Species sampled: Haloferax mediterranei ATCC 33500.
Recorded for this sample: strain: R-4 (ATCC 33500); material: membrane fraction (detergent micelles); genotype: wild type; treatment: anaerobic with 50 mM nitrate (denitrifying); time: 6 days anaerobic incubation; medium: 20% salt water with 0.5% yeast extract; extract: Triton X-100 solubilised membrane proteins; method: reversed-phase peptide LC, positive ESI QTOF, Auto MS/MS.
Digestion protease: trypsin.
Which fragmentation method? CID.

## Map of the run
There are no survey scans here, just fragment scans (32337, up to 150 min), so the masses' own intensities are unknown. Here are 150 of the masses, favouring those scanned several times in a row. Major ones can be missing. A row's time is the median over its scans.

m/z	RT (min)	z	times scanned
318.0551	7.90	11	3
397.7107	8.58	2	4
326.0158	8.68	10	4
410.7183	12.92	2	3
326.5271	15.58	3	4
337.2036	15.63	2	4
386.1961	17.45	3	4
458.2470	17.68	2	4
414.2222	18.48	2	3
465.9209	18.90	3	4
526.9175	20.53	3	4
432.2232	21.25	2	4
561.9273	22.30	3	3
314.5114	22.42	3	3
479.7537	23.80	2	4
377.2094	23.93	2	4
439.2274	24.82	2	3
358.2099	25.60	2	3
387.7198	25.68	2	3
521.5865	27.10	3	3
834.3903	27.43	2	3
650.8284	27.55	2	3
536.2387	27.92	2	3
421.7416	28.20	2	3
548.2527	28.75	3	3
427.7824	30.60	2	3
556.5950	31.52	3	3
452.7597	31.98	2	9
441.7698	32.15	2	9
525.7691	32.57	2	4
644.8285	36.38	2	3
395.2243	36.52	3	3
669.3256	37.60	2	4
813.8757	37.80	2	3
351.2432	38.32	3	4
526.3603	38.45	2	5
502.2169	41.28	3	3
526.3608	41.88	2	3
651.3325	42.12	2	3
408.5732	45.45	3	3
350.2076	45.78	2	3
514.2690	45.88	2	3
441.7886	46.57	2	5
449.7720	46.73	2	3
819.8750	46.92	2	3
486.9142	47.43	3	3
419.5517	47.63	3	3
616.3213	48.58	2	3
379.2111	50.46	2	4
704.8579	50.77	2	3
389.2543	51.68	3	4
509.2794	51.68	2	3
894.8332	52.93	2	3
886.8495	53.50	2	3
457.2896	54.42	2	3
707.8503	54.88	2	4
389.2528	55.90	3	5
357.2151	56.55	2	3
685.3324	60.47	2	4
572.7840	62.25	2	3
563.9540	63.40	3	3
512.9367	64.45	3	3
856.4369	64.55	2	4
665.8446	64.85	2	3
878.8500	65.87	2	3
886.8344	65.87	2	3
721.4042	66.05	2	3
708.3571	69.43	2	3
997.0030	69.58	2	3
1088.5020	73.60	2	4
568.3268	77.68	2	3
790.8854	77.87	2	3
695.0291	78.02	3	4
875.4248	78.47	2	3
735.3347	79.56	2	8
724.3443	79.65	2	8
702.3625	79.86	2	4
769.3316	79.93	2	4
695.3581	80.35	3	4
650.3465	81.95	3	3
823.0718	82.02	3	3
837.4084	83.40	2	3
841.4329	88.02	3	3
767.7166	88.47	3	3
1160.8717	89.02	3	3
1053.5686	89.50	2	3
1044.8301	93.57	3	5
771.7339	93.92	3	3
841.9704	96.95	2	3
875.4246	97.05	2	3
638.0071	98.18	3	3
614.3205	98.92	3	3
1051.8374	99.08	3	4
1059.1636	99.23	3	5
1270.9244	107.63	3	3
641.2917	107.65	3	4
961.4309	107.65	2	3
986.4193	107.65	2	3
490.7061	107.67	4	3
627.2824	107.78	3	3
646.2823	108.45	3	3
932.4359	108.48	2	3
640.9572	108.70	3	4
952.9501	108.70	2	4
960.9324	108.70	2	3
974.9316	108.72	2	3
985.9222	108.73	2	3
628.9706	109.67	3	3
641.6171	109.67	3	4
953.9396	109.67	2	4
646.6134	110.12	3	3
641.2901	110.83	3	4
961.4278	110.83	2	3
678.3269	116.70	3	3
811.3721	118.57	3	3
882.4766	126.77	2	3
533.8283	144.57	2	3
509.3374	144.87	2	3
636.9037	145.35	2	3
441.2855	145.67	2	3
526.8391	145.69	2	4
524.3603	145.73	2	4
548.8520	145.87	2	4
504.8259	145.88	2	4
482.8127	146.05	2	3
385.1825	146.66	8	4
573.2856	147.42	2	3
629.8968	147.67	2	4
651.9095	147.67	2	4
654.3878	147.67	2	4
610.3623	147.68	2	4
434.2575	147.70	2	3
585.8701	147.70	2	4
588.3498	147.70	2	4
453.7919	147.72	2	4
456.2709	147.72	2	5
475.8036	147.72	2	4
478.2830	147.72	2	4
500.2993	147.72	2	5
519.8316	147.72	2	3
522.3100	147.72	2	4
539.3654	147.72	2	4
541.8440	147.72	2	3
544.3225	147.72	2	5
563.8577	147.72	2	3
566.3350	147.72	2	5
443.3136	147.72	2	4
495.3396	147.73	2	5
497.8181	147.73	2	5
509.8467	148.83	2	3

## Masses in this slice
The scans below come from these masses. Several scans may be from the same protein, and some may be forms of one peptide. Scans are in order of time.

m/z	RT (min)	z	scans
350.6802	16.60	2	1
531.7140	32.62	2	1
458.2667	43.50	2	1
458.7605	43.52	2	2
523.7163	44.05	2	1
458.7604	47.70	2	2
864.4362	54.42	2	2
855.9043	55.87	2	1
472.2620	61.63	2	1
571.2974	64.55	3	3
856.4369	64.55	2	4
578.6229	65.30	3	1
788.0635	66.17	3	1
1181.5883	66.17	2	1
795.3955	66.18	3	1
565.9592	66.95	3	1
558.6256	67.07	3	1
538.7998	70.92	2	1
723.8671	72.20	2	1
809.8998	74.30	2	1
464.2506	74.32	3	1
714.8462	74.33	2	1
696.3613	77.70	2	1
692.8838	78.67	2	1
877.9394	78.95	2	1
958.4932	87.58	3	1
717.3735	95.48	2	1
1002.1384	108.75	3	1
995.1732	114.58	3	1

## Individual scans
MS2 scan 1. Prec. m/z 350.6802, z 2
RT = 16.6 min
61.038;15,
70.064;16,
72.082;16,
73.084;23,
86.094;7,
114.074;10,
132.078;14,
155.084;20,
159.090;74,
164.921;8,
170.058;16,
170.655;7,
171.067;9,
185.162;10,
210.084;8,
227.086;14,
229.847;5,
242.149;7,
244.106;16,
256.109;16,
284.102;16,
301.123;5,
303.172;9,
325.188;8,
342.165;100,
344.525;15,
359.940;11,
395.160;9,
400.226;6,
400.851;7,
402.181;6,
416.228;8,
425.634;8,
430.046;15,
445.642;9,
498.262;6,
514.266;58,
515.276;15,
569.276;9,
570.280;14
Peaks accounted for:
- y3, 303.172
- y4, 400.226
- y6, 514.266
- b2, 244.106
- prec-NH3++, 342.165
- Imm-P, 70.064
- Imm-W, 159.090
Putative peptide: WGGPGAR (95%)
From: Small ribosomal subunit protein uS9 (rps9P, I3R8A3)

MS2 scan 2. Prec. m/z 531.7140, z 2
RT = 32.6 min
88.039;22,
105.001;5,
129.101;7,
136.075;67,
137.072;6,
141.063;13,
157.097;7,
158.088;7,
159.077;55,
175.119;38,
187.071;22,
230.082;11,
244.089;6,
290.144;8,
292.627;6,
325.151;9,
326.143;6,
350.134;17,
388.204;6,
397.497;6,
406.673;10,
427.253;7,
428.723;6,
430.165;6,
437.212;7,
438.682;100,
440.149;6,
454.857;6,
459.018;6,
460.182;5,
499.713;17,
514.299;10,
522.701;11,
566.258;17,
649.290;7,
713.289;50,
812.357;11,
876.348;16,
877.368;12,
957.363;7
Peaks accounted for:
- y1, 175.119
- y2, 290.144
- y3, 437.212
- y4, 566.258
- y5, 713.289
- y6, 876.348
- y6++, 438.682
- b2, 187.071
- b3, 350.134
- y5-CH4SO, 649.290
- y6-CH4SO, 812.357
- y6-NH3++, 430.165
- a1, 88.039
- a2, 159.077
- prec-CH4SO++, 499.713
- prec-H2O++, 522.701
- int. YM[Oxidation]E, 440.149
- Imm-Y, 136.075
Putative peptide: DAYM[Oxidation]EFDR (99%)
From: Small ribosomal subunit protein uS9 (rps9P, I3R8A3)

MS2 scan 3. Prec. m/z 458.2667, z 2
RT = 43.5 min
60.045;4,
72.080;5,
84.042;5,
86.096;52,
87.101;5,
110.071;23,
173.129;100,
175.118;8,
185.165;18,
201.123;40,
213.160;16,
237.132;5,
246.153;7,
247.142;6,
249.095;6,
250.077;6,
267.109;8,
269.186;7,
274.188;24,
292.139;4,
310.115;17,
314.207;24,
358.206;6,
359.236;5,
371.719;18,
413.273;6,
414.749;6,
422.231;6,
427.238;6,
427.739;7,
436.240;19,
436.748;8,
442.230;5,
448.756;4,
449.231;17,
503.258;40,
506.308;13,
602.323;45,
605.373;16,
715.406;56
Peaks accounted for:
- y1, 175.118
- y2, 274.188
- y4, 503.258
- y5, 602.323
- y6, 715.406
- y6++, 358.206
- y7++, 414.749
- b2, 201.123
- b3, 314.207
- b4, 413.273
- a1, 60.045
- a2, 173.129
- int. LV-CO, 185.165
- int. LV, 213.160
- int. LVND, 442.230
- Imm-V, 72.080
- Imm-L/I, 86.096
Putative peptide: SLLVNDVR (99%)
From: Small ribosomal subunit protein uS9 (rps9P, I3R8A3)

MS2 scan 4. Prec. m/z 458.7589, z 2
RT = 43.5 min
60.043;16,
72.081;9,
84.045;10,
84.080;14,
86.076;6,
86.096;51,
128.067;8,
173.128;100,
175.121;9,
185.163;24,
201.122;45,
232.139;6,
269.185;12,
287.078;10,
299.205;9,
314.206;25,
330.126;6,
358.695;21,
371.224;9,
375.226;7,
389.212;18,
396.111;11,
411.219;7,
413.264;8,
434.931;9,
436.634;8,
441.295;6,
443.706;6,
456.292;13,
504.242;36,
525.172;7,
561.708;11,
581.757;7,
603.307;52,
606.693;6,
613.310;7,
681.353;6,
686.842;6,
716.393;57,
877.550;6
Against scan 3, the neutral mass is about 0.98 Da heavier. Recurring here: that scan's b2, b3 and y1. Moved by the same mass, divided by the ion's charge: scan 3's y4 to 504.242, y5 to 603.307, y6 to 716.393, y6++ to 358.695.
Peaks accounted for:
- y1, 175.121
- y3, 389.212
- y4, 504.242
- y5, 603.307
- y6, 716.393
- y6++, 358.695
- b2, 201.122
- b3, 314.206
- a1, 60.043
- a2, 173.128
- int. VN[Deamidated]D, 330.126
- Imm-V, 72.081
- Imm-L/I, 86.096
Putative peptide: SLLVN[Deamidated]DVR (99%)
From: Small ribosomal subunit protein uS9 (rps9P, I3R8A3)

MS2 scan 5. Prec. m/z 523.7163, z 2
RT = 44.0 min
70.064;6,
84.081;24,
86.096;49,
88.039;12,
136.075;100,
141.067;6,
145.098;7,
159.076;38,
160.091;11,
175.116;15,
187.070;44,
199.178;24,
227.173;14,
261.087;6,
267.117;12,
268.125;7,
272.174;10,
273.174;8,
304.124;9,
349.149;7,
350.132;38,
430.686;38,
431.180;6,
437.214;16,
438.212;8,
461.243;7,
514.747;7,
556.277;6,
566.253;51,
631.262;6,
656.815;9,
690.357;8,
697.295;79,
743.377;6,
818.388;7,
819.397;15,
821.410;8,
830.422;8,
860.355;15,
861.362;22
Against scan 2, the neutral mass is about 16.00 Da lighter. Recurring here: that scan's b2, b3, y1, y3 and y4. Moved by the same mass, divided by the ion's charge: scan 2's y5 to 697.295, y6 to 860.355, y6++ to 430.686.
Peaks accounted for:
- y1, 175.116
- y3, 437.214
- y4, 566.253
- y5, 697.295
- y5++, 349.149
- y6, 860.355
- y6++, 430.686
- b2, 187.070
- b3, 350.132
- a1, 88.039
- a2, 159.076
- int. ME, 261.087
- Imm-Y, 136.075
Putative peptide: DAYMEFDR (99%)
From: Small ribosomal subunit protein uS9 (rps9P, I3R8A3)

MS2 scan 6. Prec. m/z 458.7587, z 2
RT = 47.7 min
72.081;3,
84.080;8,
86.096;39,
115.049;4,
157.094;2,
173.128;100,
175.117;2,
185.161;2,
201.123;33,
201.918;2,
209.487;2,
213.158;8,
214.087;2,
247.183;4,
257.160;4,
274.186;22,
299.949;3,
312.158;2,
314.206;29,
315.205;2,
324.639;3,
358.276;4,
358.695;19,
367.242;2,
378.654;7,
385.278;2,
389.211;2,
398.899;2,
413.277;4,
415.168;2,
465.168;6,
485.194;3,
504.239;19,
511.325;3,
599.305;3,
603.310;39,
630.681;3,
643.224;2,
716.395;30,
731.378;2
Same precursor as scan 4, but 4 min later. The peaks in common include scan 4's b2, b3, y1, y3, y4, y5, y6 and y6++.
Peaks accounted for:
- y1, 175.117
- y2, 274.186
- y3, 389.211
- y4, 504.239
- y5, 603.310
- y6, 716.395
- y6++, 358.695
- b2, 201.123
- b3, 314.206
- b4, 413.277
- y2-NH3, 257.160
- a2, 173.128
- a4, 385.278
- int. LV, 213.158
- Imm-V, 72.081
- Imm-L/I, 86.096
Putative peptide: SLLVN[Deamidated]DVR (99%)
From: Small ribosomal subunit protein uS9 (rps9P, I3R8A3)

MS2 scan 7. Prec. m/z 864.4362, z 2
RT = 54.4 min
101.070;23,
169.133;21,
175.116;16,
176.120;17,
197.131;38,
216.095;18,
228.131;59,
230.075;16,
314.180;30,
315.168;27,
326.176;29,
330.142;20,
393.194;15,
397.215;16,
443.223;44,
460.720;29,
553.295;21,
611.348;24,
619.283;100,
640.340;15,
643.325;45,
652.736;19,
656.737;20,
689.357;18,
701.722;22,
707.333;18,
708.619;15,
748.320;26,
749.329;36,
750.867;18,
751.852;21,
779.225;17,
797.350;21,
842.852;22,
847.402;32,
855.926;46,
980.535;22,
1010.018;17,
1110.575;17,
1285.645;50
Peaks accounted for:
- y1, 175.116
- y3, 393.194
- y5, 619.283
- y6, 748.320
- y7, 847.402
- y11, 1285.645
- y11++, 643.325
- y13++, 750.867
- b2, 228.131
- b3, 315.168
- b4, 443.223
- b9, 980.535
- prec-NH3++, 855.926
- int. SQ, 216.095
- int. NSQ, 330.142
- Imm-Q, 101.070
Putative peptide: INSQPVELVEPEM[Oxidation]AR (99%)
From: Small ribosomal subunit protein uS9 (rps9P, I3R8A3)

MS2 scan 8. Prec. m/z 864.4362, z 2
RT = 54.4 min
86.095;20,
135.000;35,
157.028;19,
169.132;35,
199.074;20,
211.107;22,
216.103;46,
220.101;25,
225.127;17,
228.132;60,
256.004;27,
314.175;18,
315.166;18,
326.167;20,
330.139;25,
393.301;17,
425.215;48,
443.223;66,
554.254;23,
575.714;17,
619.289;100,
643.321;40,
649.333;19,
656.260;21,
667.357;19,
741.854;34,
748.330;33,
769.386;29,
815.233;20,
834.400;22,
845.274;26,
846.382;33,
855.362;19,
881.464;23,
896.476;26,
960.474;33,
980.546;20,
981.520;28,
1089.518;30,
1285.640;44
The same precursor as scan 7 and at about the same time. The peaks in common include scan 7's b2, b3, b4, b9, y5, y6, y11 and y11++.
Peaks accounted for:
- y5, 619.289
- y6, 748.330
- y8, 960.474
- y9, 1089.518
- y11, 1285.640
- y11++, 643.321
- b2, 228.132
- b3, 315.166
- b4, 443.223
- b8, 881.464
- b9, 980.546
- y8-CH4SO, 896.476
- y13-H2O++, 741.854
- b2-NH3, 211.107
- b4-H2O, 425.215
- int. PVE, 326.167
- int. NSQ, 330.139
- Imm-L/I, 86.095
Putative peptide: INSQPVELVEPEM[Oxidation]AR (99%)
From: Small ribosomal subunit protein uS9 (rps9P, I3R8A3)

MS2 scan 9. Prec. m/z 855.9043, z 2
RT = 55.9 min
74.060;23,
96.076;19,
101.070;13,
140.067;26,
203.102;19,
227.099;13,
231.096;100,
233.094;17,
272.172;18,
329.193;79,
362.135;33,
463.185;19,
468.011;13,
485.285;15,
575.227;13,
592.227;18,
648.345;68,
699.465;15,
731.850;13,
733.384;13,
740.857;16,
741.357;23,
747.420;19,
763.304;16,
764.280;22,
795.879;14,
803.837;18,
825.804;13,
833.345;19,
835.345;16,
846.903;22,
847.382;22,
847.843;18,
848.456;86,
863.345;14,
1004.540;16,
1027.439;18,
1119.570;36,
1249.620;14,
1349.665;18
Peaks accounted for:
- y2, 272.172
- y3, 329.193
- y5, 485.285
- y6, 648.345
- y7, 747.420
- y8, 848.456
- y10, 1004.540
- y11, 1119.570
- y13, 1349.665
- y14++, 740.857
- b2, 231.096
- b3, 362.135
- b4, 463.185
- b5, 592.227
- b7, 764.280
- b8, 863.345
- y14-H2O++, 731.850
- a1, 74.060
- a2, 203.102
- a8, 835.345
- prec-H2O++, 846.903
- prec-NH3++, 847.382
- int. MT, 233.094
- y14++ isotope, 741.357
Putative peptide: TEMTEDGVTVYGVGPR (99%)
From: ABC transporter ATP-binding protein (abcA, I3R3B0)

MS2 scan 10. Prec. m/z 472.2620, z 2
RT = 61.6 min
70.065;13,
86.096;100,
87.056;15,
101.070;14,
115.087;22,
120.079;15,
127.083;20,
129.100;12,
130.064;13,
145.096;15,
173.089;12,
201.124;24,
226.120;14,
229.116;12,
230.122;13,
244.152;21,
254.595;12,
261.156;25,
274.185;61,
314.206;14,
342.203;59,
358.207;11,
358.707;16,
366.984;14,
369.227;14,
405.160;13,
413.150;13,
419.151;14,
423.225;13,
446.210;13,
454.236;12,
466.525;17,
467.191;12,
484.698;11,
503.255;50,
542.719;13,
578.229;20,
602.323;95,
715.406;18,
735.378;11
Against scan 3, this peptide measures about 27.99 Da heavier. Recurring here: that scan's y2, y4, y5, y6 and y6++. Moved by the same mass: that scan's b2 to 229.116, b3 to 342.203.
Peaks accounted for:
- y2, 274.185
- y4, 503.255
- y5, 602.323
- y6, 715.406
- y6++, 358.207
- b2, 229.116
- b3, 342.203
- a2, 201.124
- a3, 314.206
- Imm-L/I, 86.096
- Imm-N, 87.056
Putative peptide: [Formyl]-SLLVNDVR (70%); alternatively S[Formyl]LLVNDVR (20%)
Positional isomers that this scan does not fully resolve.
From: Small ribosomal subunit protein uS9 (rps9P, I3R8A3)

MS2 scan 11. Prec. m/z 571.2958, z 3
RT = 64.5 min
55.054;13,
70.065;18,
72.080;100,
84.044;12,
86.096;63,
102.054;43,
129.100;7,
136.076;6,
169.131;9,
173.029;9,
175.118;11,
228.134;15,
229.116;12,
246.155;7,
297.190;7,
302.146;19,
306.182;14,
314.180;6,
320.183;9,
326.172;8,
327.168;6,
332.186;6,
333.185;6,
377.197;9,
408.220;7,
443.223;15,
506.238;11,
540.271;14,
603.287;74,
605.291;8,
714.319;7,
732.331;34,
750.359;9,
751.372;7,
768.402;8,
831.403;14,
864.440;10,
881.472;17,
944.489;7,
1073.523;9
Relative to scan 7, the neutral mass is about 15.99 Da lighter. Recurring here: that scan's b2, b4 and y1. Moved by the same mass: scan 7's y3 to 377.197, y5 to 603.287, y6 to 732.331, y7 to 831.403.
Peaks accounted for:
- y1, 175.118
- y2, 246.155
- y3, 377.197
- y4, 506.238
- y5, 603.287
- y5++, 302.146
- y6, 732.331
- y7, 831.403
- y8, 944.489
- y9, 1073.523
- b2, 228.134
- b4, 443.223
- b5, 540.271
- b7, 768.402
- b8, 881.472
- y6-H2O, 714.319
- b7-NH3, 751.372
- b8-NH3, 864.440
- int. VE, 229.116
- int. PVE, 326.172
- Imm-P, 70.065
- Imm-V, 72.080
- Imm-E-H2O, 84.044
- Imm-L/I, 86.096
- Imm-E, 102.054
Putative peptide: INSQPVELVEPEMAR (99%)
From: Small ribosomal subunit protein uS9 (rps9P, I3R8A3)

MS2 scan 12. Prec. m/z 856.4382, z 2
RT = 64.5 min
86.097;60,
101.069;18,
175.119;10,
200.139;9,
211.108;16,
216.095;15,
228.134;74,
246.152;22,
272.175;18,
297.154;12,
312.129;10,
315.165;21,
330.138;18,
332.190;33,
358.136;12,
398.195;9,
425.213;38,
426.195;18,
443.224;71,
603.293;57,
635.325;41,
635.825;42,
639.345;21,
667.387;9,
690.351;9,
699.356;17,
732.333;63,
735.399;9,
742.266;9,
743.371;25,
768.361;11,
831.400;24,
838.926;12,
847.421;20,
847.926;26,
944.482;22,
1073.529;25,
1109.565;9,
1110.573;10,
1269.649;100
Same neutral mass as scan 11, in a different charge state and at about the same time. Shared peaks include that scan's b4, y1, y2, y5, y6, y7, y8 and y9.
Peaks accounted for:
- y1, 175.119
- y2, 246.152
- y5, 603.293
- y6, 732.333
- y7, 831.400
- y8, 944.482
- y9, 1073.529
- y11, 1269.649
- y11++, 635.325
- y12++, 699.356
- b2, 228.134
- b3, 315.165
- b4, 443.224
- b6, 639.345
- y12-H2O++, 690.351
- b2-NH3, 211.108
- b3-H2O, 297.154
- b4-H2O, 425.213
- b4-NH3, 426.195
- a2, 200.139
- prec-H2O++, 847.421
- prec-NH3++, 847.926
- int. NSQ-H2O, 312.129
- int. NSQ, 330.138
- Imm-L/I, 86.097
- Imm-Q, 101.069
- y11++ isotope, 635.825
Putative peptide: INSQPVELVEPEMAR (99%)
From: Small ribosomal subunit protein uS9 (rps9P, I3R8A3)

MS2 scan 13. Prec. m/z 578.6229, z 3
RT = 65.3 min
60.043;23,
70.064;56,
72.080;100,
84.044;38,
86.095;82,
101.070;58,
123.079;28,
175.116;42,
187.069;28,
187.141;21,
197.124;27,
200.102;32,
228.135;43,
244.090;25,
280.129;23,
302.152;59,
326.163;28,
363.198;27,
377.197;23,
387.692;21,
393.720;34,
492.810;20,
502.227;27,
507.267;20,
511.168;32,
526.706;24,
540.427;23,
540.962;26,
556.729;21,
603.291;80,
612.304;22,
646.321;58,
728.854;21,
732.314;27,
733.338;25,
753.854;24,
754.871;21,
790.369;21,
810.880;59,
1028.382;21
Against scan 11, this peptide measures about 21.98 Da heavier. Recurring here: that scan's b2, y1, y3, y5 and y5++. Moved by the same mass: scan 11's b7 to 790.369.
Peaks accounted for:
- y1, 175.116
- y3, 377.197
- y5, 603.291
- y5++, 302.152
- y11++, 646.321
- y13++, 753.854
- y14++, 810.880
- b2, 228.135
- b7, 790.369
- Imm-P, 70.064
- Imm-V, 72.080
- Imm-E-H2O, 84.044
- Imm-L/I, 86.095
- Imm-Q, 101.070
Putative peptide: INSQPVELVEPEMAR and a sodium ion in place of a proton (+21.982 Da), position not fixed by the fragments (90%)
From: Small ribosomal subunit protein uS9 (rps9P, I3R8A3)

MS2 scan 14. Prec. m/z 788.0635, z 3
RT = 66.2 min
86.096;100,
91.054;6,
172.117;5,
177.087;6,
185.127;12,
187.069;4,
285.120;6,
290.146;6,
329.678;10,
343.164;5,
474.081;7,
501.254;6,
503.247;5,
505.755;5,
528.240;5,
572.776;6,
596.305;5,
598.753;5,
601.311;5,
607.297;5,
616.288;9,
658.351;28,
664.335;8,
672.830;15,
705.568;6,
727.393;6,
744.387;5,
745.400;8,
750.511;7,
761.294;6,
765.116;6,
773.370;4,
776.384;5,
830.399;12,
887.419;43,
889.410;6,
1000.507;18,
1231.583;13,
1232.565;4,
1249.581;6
Peaks accounted for:
- y2, 290.146
- y6, 658.351
- y6++, 329.678
- y7, 773.370
- y8, 830.399
- y9, 887.419
- y10, 1000.507
- b2, 185.127
- b8, 745.400
- b14, 1249.581
- b8-H2O, 727.393
- b14-H2O, 1231.583
- Imm-L/I, 86.096
Putative peptide: ALTGTTTVDSGSASILGGDPTAVDR (90%)
From: ABC transporter ATP-binding protein (abcA, I3R3B0)

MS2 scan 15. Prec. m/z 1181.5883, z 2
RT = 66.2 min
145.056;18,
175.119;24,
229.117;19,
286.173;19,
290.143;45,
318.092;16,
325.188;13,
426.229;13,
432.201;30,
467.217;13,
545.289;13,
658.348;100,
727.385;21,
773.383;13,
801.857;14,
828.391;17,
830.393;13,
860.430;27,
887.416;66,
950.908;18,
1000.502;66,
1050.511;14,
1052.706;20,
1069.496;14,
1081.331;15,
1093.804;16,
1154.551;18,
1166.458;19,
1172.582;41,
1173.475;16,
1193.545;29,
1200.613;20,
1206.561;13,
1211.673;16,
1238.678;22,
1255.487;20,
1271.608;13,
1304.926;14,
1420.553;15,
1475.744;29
The same neutral mass as scan 14, in a different charge state and at about the same time. The peaks in common include scan 14's y2, y6, y8, y9 and y10.
Peaks accounted for:
- y1, 175.119
- y2, 290.143
- y6, 658.348
- y8, 830.393
- y9, 887.416
- y10, 1000.502
- y12, 1200.613
- b3, 286.173
- b6, 545.289
- b9, 860.430
- b16, 1475.744
- b4-H2O, 325.188
- b5-H2O, 426.229
- b8-H2O, 727.385
- prec-H2O++, 1172.582
Putative peptide: ALTGTTTVDSGSASILGGDPTAVDR (90%)
From: ABC transporter ATP-binding protein (abcA, I3R3B0)

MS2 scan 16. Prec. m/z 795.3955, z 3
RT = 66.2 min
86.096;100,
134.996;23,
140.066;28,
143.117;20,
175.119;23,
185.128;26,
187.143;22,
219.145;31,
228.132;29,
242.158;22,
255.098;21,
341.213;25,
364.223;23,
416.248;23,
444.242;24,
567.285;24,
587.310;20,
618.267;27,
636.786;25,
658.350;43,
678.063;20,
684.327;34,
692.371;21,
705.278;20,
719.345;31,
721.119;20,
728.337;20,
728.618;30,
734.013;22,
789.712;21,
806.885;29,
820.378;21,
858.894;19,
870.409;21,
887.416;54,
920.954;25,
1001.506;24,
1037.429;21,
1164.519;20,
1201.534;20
Peaks accounted for:
- y1, 175.119
- y6, 658.350
- y9, 887.416
- y17++, 820.378
- y23+++, 734.013
- b2, 185.128
- b5, 444.242
- a5, 416.248
- prec-NH3+++, 789.712
- int. LGG, 228.132
- Imm-L/I, 86.096
Putative peptide: ALTGTTTVDSGSASILGGDPTAVDR + a sodium ion in place of a proton (+21.982 Da) (site open) (40%); alternatively another sequence or form (60%)
From: ABC transporter ATP-binding protein (abcA, I3R3B0), if the peptide is right

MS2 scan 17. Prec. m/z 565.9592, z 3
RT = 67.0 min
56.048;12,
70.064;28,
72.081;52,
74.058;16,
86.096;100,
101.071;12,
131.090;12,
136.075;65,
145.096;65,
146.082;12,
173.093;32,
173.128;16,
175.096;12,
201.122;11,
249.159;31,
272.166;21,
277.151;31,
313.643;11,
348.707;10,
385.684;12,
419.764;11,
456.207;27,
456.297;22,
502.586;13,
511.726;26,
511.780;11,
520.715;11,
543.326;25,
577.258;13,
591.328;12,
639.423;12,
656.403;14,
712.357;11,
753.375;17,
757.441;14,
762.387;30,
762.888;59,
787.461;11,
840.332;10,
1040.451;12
Peaks accounted for:
- y4, 456.297
- y5, 543.326
- y5++, 272.166
- y6, 656.403
- y15++, 762.387
- b2, 173.093
- b9, 840.332
- b11, 1040.451
- y8-H2O++, 419.764
- y15-H2O++, 753.375
- a2, 145.096
- int. VT-CO, 173.128
- int. VT, 201.122
- Imm-P, 70.064
- Imm-V, 72.081
- Imm-L/I, 86.096
Putative peptide: TAGGTDLDSVTLSPALR with a sodium ion in place of a proton (+21.982 Da); the site is not settled (40%); alternatively another sequence or form (60%)
From: ABC transporter ATP-binding protein (abcA, I3R3B0), if the peptide is right

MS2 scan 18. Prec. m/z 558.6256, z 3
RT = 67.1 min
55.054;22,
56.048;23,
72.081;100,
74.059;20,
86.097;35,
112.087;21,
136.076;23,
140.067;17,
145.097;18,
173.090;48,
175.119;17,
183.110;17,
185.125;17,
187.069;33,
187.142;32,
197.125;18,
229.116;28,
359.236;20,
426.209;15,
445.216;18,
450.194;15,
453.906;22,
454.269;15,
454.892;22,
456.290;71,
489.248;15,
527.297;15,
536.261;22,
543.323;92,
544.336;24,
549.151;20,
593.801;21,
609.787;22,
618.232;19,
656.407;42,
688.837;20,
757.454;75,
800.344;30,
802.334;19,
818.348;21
Peaks accounted for:
- y1, 175.119
- y3, 359.236
- y4, 456.290
- y5, 543.323
- y6, 656.407
- y7, 757.454
- b2, 173.090
- b9, 818.348
- b9-H2O, 800.344
- a1, 74.059
- a2, 145.097
- int. DL, 229.116
- Imm-V, 72.081
- Imm-L/I, 86.097
- Imm-R-NH3, 112.087
Putative peptide: TAGGTDLDSVTLSPALR (90%)
From: ABC transporter ATP-binding protein (abcA, I3R3B0)

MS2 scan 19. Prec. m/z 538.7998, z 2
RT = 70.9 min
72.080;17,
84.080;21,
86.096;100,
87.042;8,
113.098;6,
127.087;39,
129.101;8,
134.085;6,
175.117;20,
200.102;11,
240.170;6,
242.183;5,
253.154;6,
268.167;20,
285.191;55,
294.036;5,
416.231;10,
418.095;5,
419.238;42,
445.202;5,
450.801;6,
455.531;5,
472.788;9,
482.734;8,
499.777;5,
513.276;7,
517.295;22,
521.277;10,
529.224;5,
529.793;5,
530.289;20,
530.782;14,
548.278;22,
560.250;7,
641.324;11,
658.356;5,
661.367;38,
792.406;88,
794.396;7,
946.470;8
Peaks accounted for:
- y1, 175.117
- y3, 419.238
- y4, 548.278
- y5, 661.367
- y6, 792.406
- b2, 285.191
- b3, 416.231
- b5, 658.356
- y7-NH3, 946.470
- b2-NH3, 268.167
- b5-NH3, 641.324
- prec-H2O++, 529.793
- prec-NH3++, 530.289
- Imm-L/I, 86.096
Putative peptide: LK[Carbamyl]MLEPFR (80%); alternatively [Carbamyl]-LKMLEPFR (10%)
Positional isomers that this scan does not fully resolve.
From: Small ribosomal subunit protein uS9 (rps9P, I3R8A3)

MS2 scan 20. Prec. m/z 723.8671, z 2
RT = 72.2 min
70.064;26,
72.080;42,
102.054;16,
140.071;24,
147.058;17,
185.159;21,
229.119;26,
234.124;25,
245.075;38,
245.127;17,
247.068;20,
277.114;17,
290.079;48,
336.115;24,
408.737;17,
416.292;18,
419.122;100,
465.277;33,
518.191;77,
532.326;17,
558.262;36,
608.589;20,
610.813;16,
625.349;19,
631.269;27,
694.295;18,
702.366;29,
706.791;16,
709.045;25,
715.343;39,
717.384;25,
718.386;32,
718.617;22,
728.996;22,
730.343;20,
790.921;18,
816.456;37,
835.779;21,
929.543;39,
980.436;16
Peaks accounted for:
- y3, 416.292
- y6, 717.384
- y7, 816.456
- y7++, 408.737
- y8, 929.543
- y8++, 465.277
- b2, 290.079
- b3, 419.122
- b4, 518.191
- b5, 631.269
- b6, 730.343
- a1, 147.058
- prec-NH3++, 715.343
- int. EV, 229.119
- int. DE, 245.075
- Imm-V, 72.080
- Imm-E, 102.054
Putative peptide: [Carbamyl]-MDEVLVADDLRK (85%); alternatively another sequence or form (15%)
From: ABC transporter ATP-binding protein (abcA, I3R3B0)

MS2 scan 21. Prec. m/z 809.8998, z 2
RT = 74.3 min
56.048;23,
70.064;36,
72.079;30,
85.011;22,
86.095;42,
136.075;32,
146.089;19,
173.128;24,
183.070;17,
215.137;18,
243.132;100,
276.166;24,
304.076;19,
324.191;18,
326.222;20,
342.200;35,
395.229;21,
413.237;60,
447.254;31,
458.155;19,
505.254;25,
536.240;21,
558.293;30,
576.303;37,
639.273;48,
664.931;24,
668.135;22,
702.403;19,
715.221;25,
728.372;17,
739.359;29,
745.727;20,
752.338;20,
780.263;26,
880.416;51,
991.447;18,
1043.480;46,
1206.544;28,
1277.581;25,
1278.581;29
Peaks accounted for:
- y5, 639.273
- y8, 880.416
- y9, 1043.480
- y10, 1206.544
- y11, 1277.581
- b2, 243.132
- b3, 342.200
- b4, 413.237
- b5, 576.303
- b3-H2O, 324.191
- b4-H2O, 395.229
- b5-H2O, 558.293
- a2, 215.137
- Imm-V, 72.079
- Imm-L/I, 86.095
- Imm-Y, 136.075
- y11 isotope, 1278.581
Putative peptide: ELVAYYAGLYDDAR (90%)
From: ABC transporter ATP-binding protein (abcA, I3R3B0)

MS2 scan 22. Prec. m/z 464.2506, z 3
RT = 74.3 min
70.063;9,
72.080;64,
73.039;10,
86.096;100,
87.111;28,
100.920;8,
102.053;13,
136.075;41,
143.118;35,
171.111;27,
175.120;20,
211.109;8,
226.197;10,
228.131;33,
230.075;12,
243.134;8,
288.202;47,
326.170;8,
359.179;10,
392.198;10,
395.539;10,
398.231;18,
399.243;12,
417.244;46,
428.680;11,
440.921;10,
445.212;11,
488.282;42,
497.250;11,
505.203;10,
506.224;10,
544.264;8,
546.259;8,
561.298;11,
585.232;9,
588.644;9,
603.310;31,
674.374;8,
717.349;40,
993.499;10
Peaks accounted for:
- y1, 175.120
- y2, 288.202
- y3, 417.244
- y4, 488.282
- y5, 603.310
- y6, 717.349
- y6++, 359.179
- y8, 993.499
- y8++, 497.250
- b2, 171.111
- b5, 561.298
- y3-H2O, 399.243
- a2, 143.118
- int. ND, 230.075
- int. EL, 243.134
- int. YLND, 506.224
- Imm-V, 72.080
- Imm-L/I, 86.096
- Imm-Y, 136.075
Putative peptide: GLVQYLNDAELR (99%)
From: Small ribosomal subunit protein uS9 (rps9P, I3R8A3)

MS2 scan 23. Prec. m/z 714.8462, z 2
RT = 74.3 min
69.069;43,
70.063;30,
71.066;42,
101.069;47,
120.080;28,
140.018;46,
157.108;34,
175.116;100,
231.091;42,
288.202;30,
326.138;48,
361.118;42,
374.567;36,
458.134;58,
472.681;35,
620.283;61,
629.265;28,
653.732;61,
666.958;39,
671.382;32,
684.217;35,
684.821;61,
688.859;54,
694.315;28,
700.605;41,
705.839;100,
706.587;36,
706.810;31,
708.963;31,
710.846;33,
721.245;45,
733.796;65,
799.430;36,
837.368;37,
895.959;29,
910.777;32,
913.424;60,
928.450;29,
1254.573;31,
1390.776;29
Peaks accounted for: none
Putative peptide: unidentified

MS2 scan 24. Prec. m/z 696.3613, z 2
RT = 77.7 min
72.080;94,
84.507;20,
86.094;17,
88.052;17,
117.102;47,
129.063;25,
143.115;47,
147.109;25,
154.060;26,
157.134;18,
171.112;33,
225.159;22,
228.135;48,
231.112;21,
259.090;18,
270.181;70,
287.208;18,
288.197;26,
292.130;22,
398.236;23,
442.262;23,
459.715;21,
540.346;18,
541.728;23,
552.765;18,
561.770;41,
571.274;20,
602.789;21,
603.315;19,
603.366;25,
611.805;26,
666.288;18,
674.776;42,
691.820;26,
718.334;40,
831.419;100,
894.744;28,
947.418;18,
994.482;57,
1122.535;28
Compared with scan 22, the neutral mass is about 0.98 Da heavier. The peaks in common include scan 22's b2 and y5. Shifted by that mass: scan 22's y6 to 718.334, y8 to 994.482.
Peaks accounted for:
- y5, 603.315
- y6, 718.334
- y7, 831.419
- y8, 994.482
- y9, 1122.535
- y9++, 561.770
- b2, 171.112
- b3, 270.181
- b4, 398.236
- y9-H2O++, 552.765
- y10-NH3++, 602.789
- a2, 143.115
- int. VQ, 228.135
- int. QY, 292.130
- Imm-V, 72.080
- Imm-L/I, 86.094
Putative peptide: GLVQYLN[Deamidated]DAELR (98%)
From: Small ribosomal subunit protein uS9 (rps9P, I3R8A3)

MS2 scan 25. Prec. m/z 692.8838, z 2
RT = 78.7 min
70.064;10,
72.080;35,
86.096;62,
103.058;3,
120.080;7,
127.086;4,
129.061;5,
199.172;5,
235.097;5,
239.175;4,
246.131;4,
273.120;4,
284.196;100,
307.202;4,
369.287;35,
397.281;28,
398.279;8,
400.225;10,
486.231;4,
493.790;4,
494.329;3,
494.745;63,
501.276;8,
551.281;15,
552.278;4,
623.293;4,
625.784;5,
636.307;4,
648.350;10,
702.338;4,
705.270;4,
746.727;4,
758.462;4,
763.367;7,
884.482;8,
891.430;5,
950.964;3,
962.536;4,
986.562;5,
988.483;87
Peaks accounted for:
- y4, 400.225
- y5, 501.276
- y6, 648.350
- y7, 763.367
- y8, 891.430
- y9, 988.483
- y9++, 494.745
- y10++, 551.281
- b3, 284.196
- b4, 397.281
- b5, 494.329
- b8, 884.482
- y9-NH3++, 486.231
- a4, 369.287
- Imm-P, 70.064
- Imm-L/I, 86.096
- Imm-F, 120.080
Putative peptide: LGLLPQDFTPAGR (99%)
From: ABC transporter ATP-binding protein (abcA, I3R3B0)

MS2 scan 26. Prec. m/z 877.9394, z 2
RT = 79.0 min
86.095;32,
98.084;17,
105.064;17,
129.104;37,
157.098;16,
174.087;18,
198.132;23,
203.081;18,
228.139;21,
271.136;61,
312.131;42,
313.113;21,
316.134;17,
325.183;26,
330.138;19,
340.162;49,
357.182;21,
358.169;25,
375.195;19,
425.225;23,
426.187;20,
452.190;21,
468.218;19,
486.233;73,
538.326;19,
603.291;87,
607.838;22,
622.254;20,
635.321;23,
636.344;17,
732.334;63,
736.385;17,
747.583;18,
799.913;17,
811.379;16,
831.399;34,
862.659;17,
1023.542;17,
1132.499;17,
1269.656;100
Against scan 11, the neutral mass is about 43.00 Da heavier. Shared peaks include that scan's y5, y6 and y7. Shifted by that mass: scan 11's b2 to 271.136, b4 to 486.233.
Peaks accounted for:
- y5, 603.291
- y6, 732.334
- y7, 831.399
- y11, 1269.656
- y11++, 635.321
- b1, 157.098
- b2, 271.136
- b3, 358.169
- b4, 486.233
- b7, 811.379
- b9, 1023.542
- b3-H2O, 340.162
- b4-H2O, 468.218
- a1, 129.104
- int. NSQ-H2O, 312.131
- int. QPV, 325.183
- int. NSQ, 330.138
- Imm-L/I, 86.095
Putative peptide: [Carbamyl]-INSQPVELVEPEMAR (90%)
From: Small ribosomal subunit protein uS9 (rps9P, I3R8A3)

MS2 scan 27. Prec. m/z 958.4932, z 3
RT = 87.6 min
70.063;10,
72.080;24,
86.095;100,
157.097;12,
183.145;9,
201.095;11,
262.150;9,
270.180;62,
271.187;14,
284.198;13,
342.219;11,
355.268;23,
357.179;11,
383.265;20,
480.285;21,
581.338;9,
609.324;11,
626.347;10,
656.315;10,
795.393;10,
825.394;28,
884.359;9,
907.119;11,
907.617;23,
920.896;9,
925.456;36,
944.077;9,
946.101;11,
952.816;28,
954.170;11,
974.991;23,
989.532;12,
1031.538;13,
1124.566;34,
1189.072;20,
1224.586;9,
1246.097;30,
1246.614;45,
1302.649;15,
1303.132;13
Peaks accounted for:
- y2, 262.150
- y8, 884.359
- y11, 1224.586
- y15++, 825.394
- y17++, 925.456
- y18++, 974.991
- y19++, 1031.538
- y21++, 1124.566
- y22++, 1189.072
- y23++, 1246.097
- y24++, 1302.649
- b2, 157.097
- b3, 270.180
- b4, 383.265
- b6, 626.347
- b5-NH3, 480.285
- b6-NH3, 609.324
- b8-NH3, 795.393
- a4, 355.268
- prec-NH3+++, 952.816
- int. GLL, 284.198
- int. LNE, 357.179
- Imm-P, 70.063
- Imm-V, 72.080
- Imm-L/I, 86.095
Putative peptide: VGLLNEGELVTVGRPDQLVSEYGGESR (90%)
From: ABC transporter ATP-binding protein (abcA, I3R3B0)

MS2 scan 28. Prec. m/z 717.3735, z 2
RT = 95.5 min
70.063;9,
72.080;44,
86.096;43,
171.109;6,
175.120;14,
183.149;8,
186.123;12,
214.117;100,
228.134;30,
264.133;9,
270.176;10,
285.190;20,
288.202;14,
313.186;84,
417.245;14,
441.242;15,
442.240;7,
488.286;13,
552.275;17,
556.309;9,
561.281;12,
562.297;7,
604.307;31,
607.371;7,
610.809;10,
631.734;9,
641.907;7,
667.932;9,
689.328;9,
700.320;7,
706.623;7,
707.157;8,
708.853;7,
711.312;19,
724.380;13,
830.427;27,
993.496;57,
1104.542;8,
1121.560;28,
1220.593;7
Compared with scan 22, this peptide measures about 43.00 Da heavier. The peaks in common include that scan's y1, y2, y3, y4 and y8. Moved by the same mass: scan 22's b2 to 214.117, b5 to 604.307.
Peaks accounted for:
- y1, 175.120
- y2, 288.202
- y3, 417.245
- y4, 488.286
- y7, 830.427
- y8, 993.496
- y9, 1121.560
- y9++, 561.281
- y10++, 610.809
- b2, 214.117
- b3, 313.186
- b4, 441.242
- b5, 604.307
- y6-NH3, 700.320
- y9-NH3, 1104.542
- y9-H2O++, 552.275
- a2, 186.123
- a3, 285.190
- prec-NH3++, 708.853
- int. VQ, 228.134
- Imm-V, 72.080
- Imm-L/I, 86.096
Putative peptide: [Carbamyl]-GLVQYLNDAELR (90%)
From: Small ribosomal subunit protein uS9 (rps9P, I3R8A3)

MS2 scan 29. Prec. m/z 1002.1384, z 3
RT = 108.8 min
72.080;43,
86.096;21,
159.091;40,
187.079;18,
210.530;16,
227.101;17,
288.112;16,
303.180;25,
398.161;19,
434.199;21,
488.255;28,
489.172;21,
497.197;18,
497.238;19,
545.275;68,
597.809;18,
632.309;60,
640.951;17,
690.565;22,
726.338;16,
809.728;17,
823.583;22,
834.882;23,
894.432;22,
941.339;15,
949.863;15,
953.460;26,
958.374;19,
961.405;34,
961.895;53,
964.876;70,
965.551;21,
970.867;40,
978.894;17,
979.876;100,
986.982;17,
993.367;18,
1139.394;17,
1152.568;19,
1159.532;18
Peaks accounted for:
- y2, 303.180
- y4, 488.255
- y5, 545.275
- y6, 632.309
- b4, 398.161
- b5, 497.238
- b9, 953.460
- Imm-V, 72.080
- Imm-L/I, 86.096
- Imm-W, 159.091
Putative peptide: NPDAVLDEVGLADAADTWYENLSGGQQR (90%)
From: ABC transporter ATP-binding protein (abcA, I3R3B0)

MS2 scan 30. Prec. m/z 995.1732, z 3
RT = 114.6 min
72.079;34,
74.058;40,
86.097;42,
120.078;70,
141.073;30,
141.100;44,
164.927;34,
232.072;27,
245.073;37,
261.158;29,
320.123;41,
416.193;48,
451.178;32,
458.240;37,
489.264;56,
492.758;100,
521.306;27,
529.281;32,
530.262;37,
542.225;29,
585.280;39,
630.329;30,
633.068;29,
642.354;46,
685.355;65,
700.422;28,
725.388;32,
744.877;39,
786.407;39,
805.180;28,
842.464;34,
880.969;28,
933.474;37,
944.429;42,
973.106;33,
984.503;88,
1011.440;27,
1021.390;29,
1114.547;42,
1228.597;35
Peaks accounted for:
- y7, 685.355
- y8, 786.407
- y10, 984.503
- y10++, 492.758
- y12, 1228.597
- y14++, 744.877
- b2, 232.072
- b4, 416.193
- b5, 529.281
- b6, 630.329
- b7-H2O, 725.388
- int. LF, 261.158
- int. C[Carbamidomethyl]IAL, 458.240
- Imm-V, 72.079
- Imm-L/I, 86.097
- Imm-F, 120.078
Putative peptide: AC[Carbamidomethyl]IALTLVNDPDVLFLDEPTTGIDPAGR (90%)
From: ABC transporter ATP-binding protein (abcA, I3R3B0)

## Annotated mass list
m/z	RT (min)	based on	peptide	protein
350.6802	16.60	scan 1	WGGPGAR	rps9P
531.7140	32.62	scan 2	DAYM[Oxidation]EFDR	rps9P
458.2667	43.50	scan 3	SLLVNDVR	rps9P
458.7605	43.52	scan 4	SLLVN[Deamidated]DVR	rps9P
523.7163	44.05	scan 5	DAYMEFDR	rps9P
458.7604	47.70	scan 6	SLLVN[Deamidated]DVR	rps9P
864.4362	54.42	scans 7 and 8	INSQPVELVEPEM[Oxidation]AR	rps9P
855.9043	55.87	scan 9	TEMTEDGVTVYGVGPR	abcA
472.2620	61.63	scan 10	[Formyl]-SLLVNDVR (site uncertain)	rps9P
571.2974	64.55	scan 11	INSQPVELVEPEMAR	rps9P
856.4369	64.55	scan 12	INSQPVELVEPEMAR	rps9P
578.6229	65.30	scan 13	INSQPVELVEPEMAR and a sodium ion in place of a proton (+21.982 Da), position not fixed by the fragments	rps9P
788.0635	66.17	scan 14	ALTGTTTVDSGSASILGGDPTAVDR	abcA
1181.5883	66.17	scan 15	ALTGTTTVDSGSASILGGDPTAVDR	abcA
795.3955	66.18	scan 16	ALTGTTTVDSGSASILGGDPTAVDR plus a sodium ion in place of a proton (+21.982 Da), site not determined (only a guess)	abcA, if the peptide is right
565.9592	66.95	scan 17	TAGGTDLDSVTLSPALR with a sodium ion in place of a proton (+21.982 Da); the site is not settled (only a guess)	abcA, if the peptide is right
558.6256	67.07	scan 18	TAGGTDLDSVTLSPALR	abcA
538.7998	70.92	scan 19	LK[Carbamyl]MLEPFR (site uncertain)	rps9P
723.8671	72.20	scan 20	[Carbamyl]-MDEVLVADDLRK	abcA
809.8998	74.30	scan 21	ELVAYYAGLYDDAR	abcA
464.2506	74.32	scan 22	GLVQYLNDAELR	rps9P
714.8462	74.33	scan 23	unassigned	-
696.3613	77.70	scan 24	GLVQYLN[Deamidated]DAELR	rps9P
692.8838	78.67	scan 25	LGLLPQDFTPAGR	abcA
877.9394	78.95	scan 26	[Carbamyl]-INSQPVELVEPEMAR	rps9P
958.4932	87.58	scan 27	VGLLNEGELVTVGRPDQLVSEYGGESR	abcA
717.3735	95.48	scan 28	[Carbamyl]-GLVQYLNDAELR	rps9P
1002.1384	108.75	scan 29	NPDAVLDEVGLADAADTWYENLSGGQQR	abcA
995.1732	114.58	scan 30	AC[Carbamidomethyl]IALTLVNDPDVLFLDEPTTGIDPAGR	abcA

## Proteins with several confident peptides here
- Scans 1, 2, 3, 4, 5, 6, 7, 8, 10, 11, 12, 13, 19, 22, 24, 26 and 28: 6 peptides of Small ribosomal subunit protein uS9 (rps9P, I3R8A3). These scans cover residues 27-49, 84-111 and 118-124 of its 132 residues.
- Scans 9, 14, 15, 18, 20, 21, 25, 27, 29 and 30: 9 peptides of ABC transporter ATP-binding protein (abcA, I3R3B0). These scans cover residues 1-12, 49-73, 76-88, 93-134, 136-163, 197-223 and 228-260 of its 313 residues. Scans 16 and 17 may belong here too.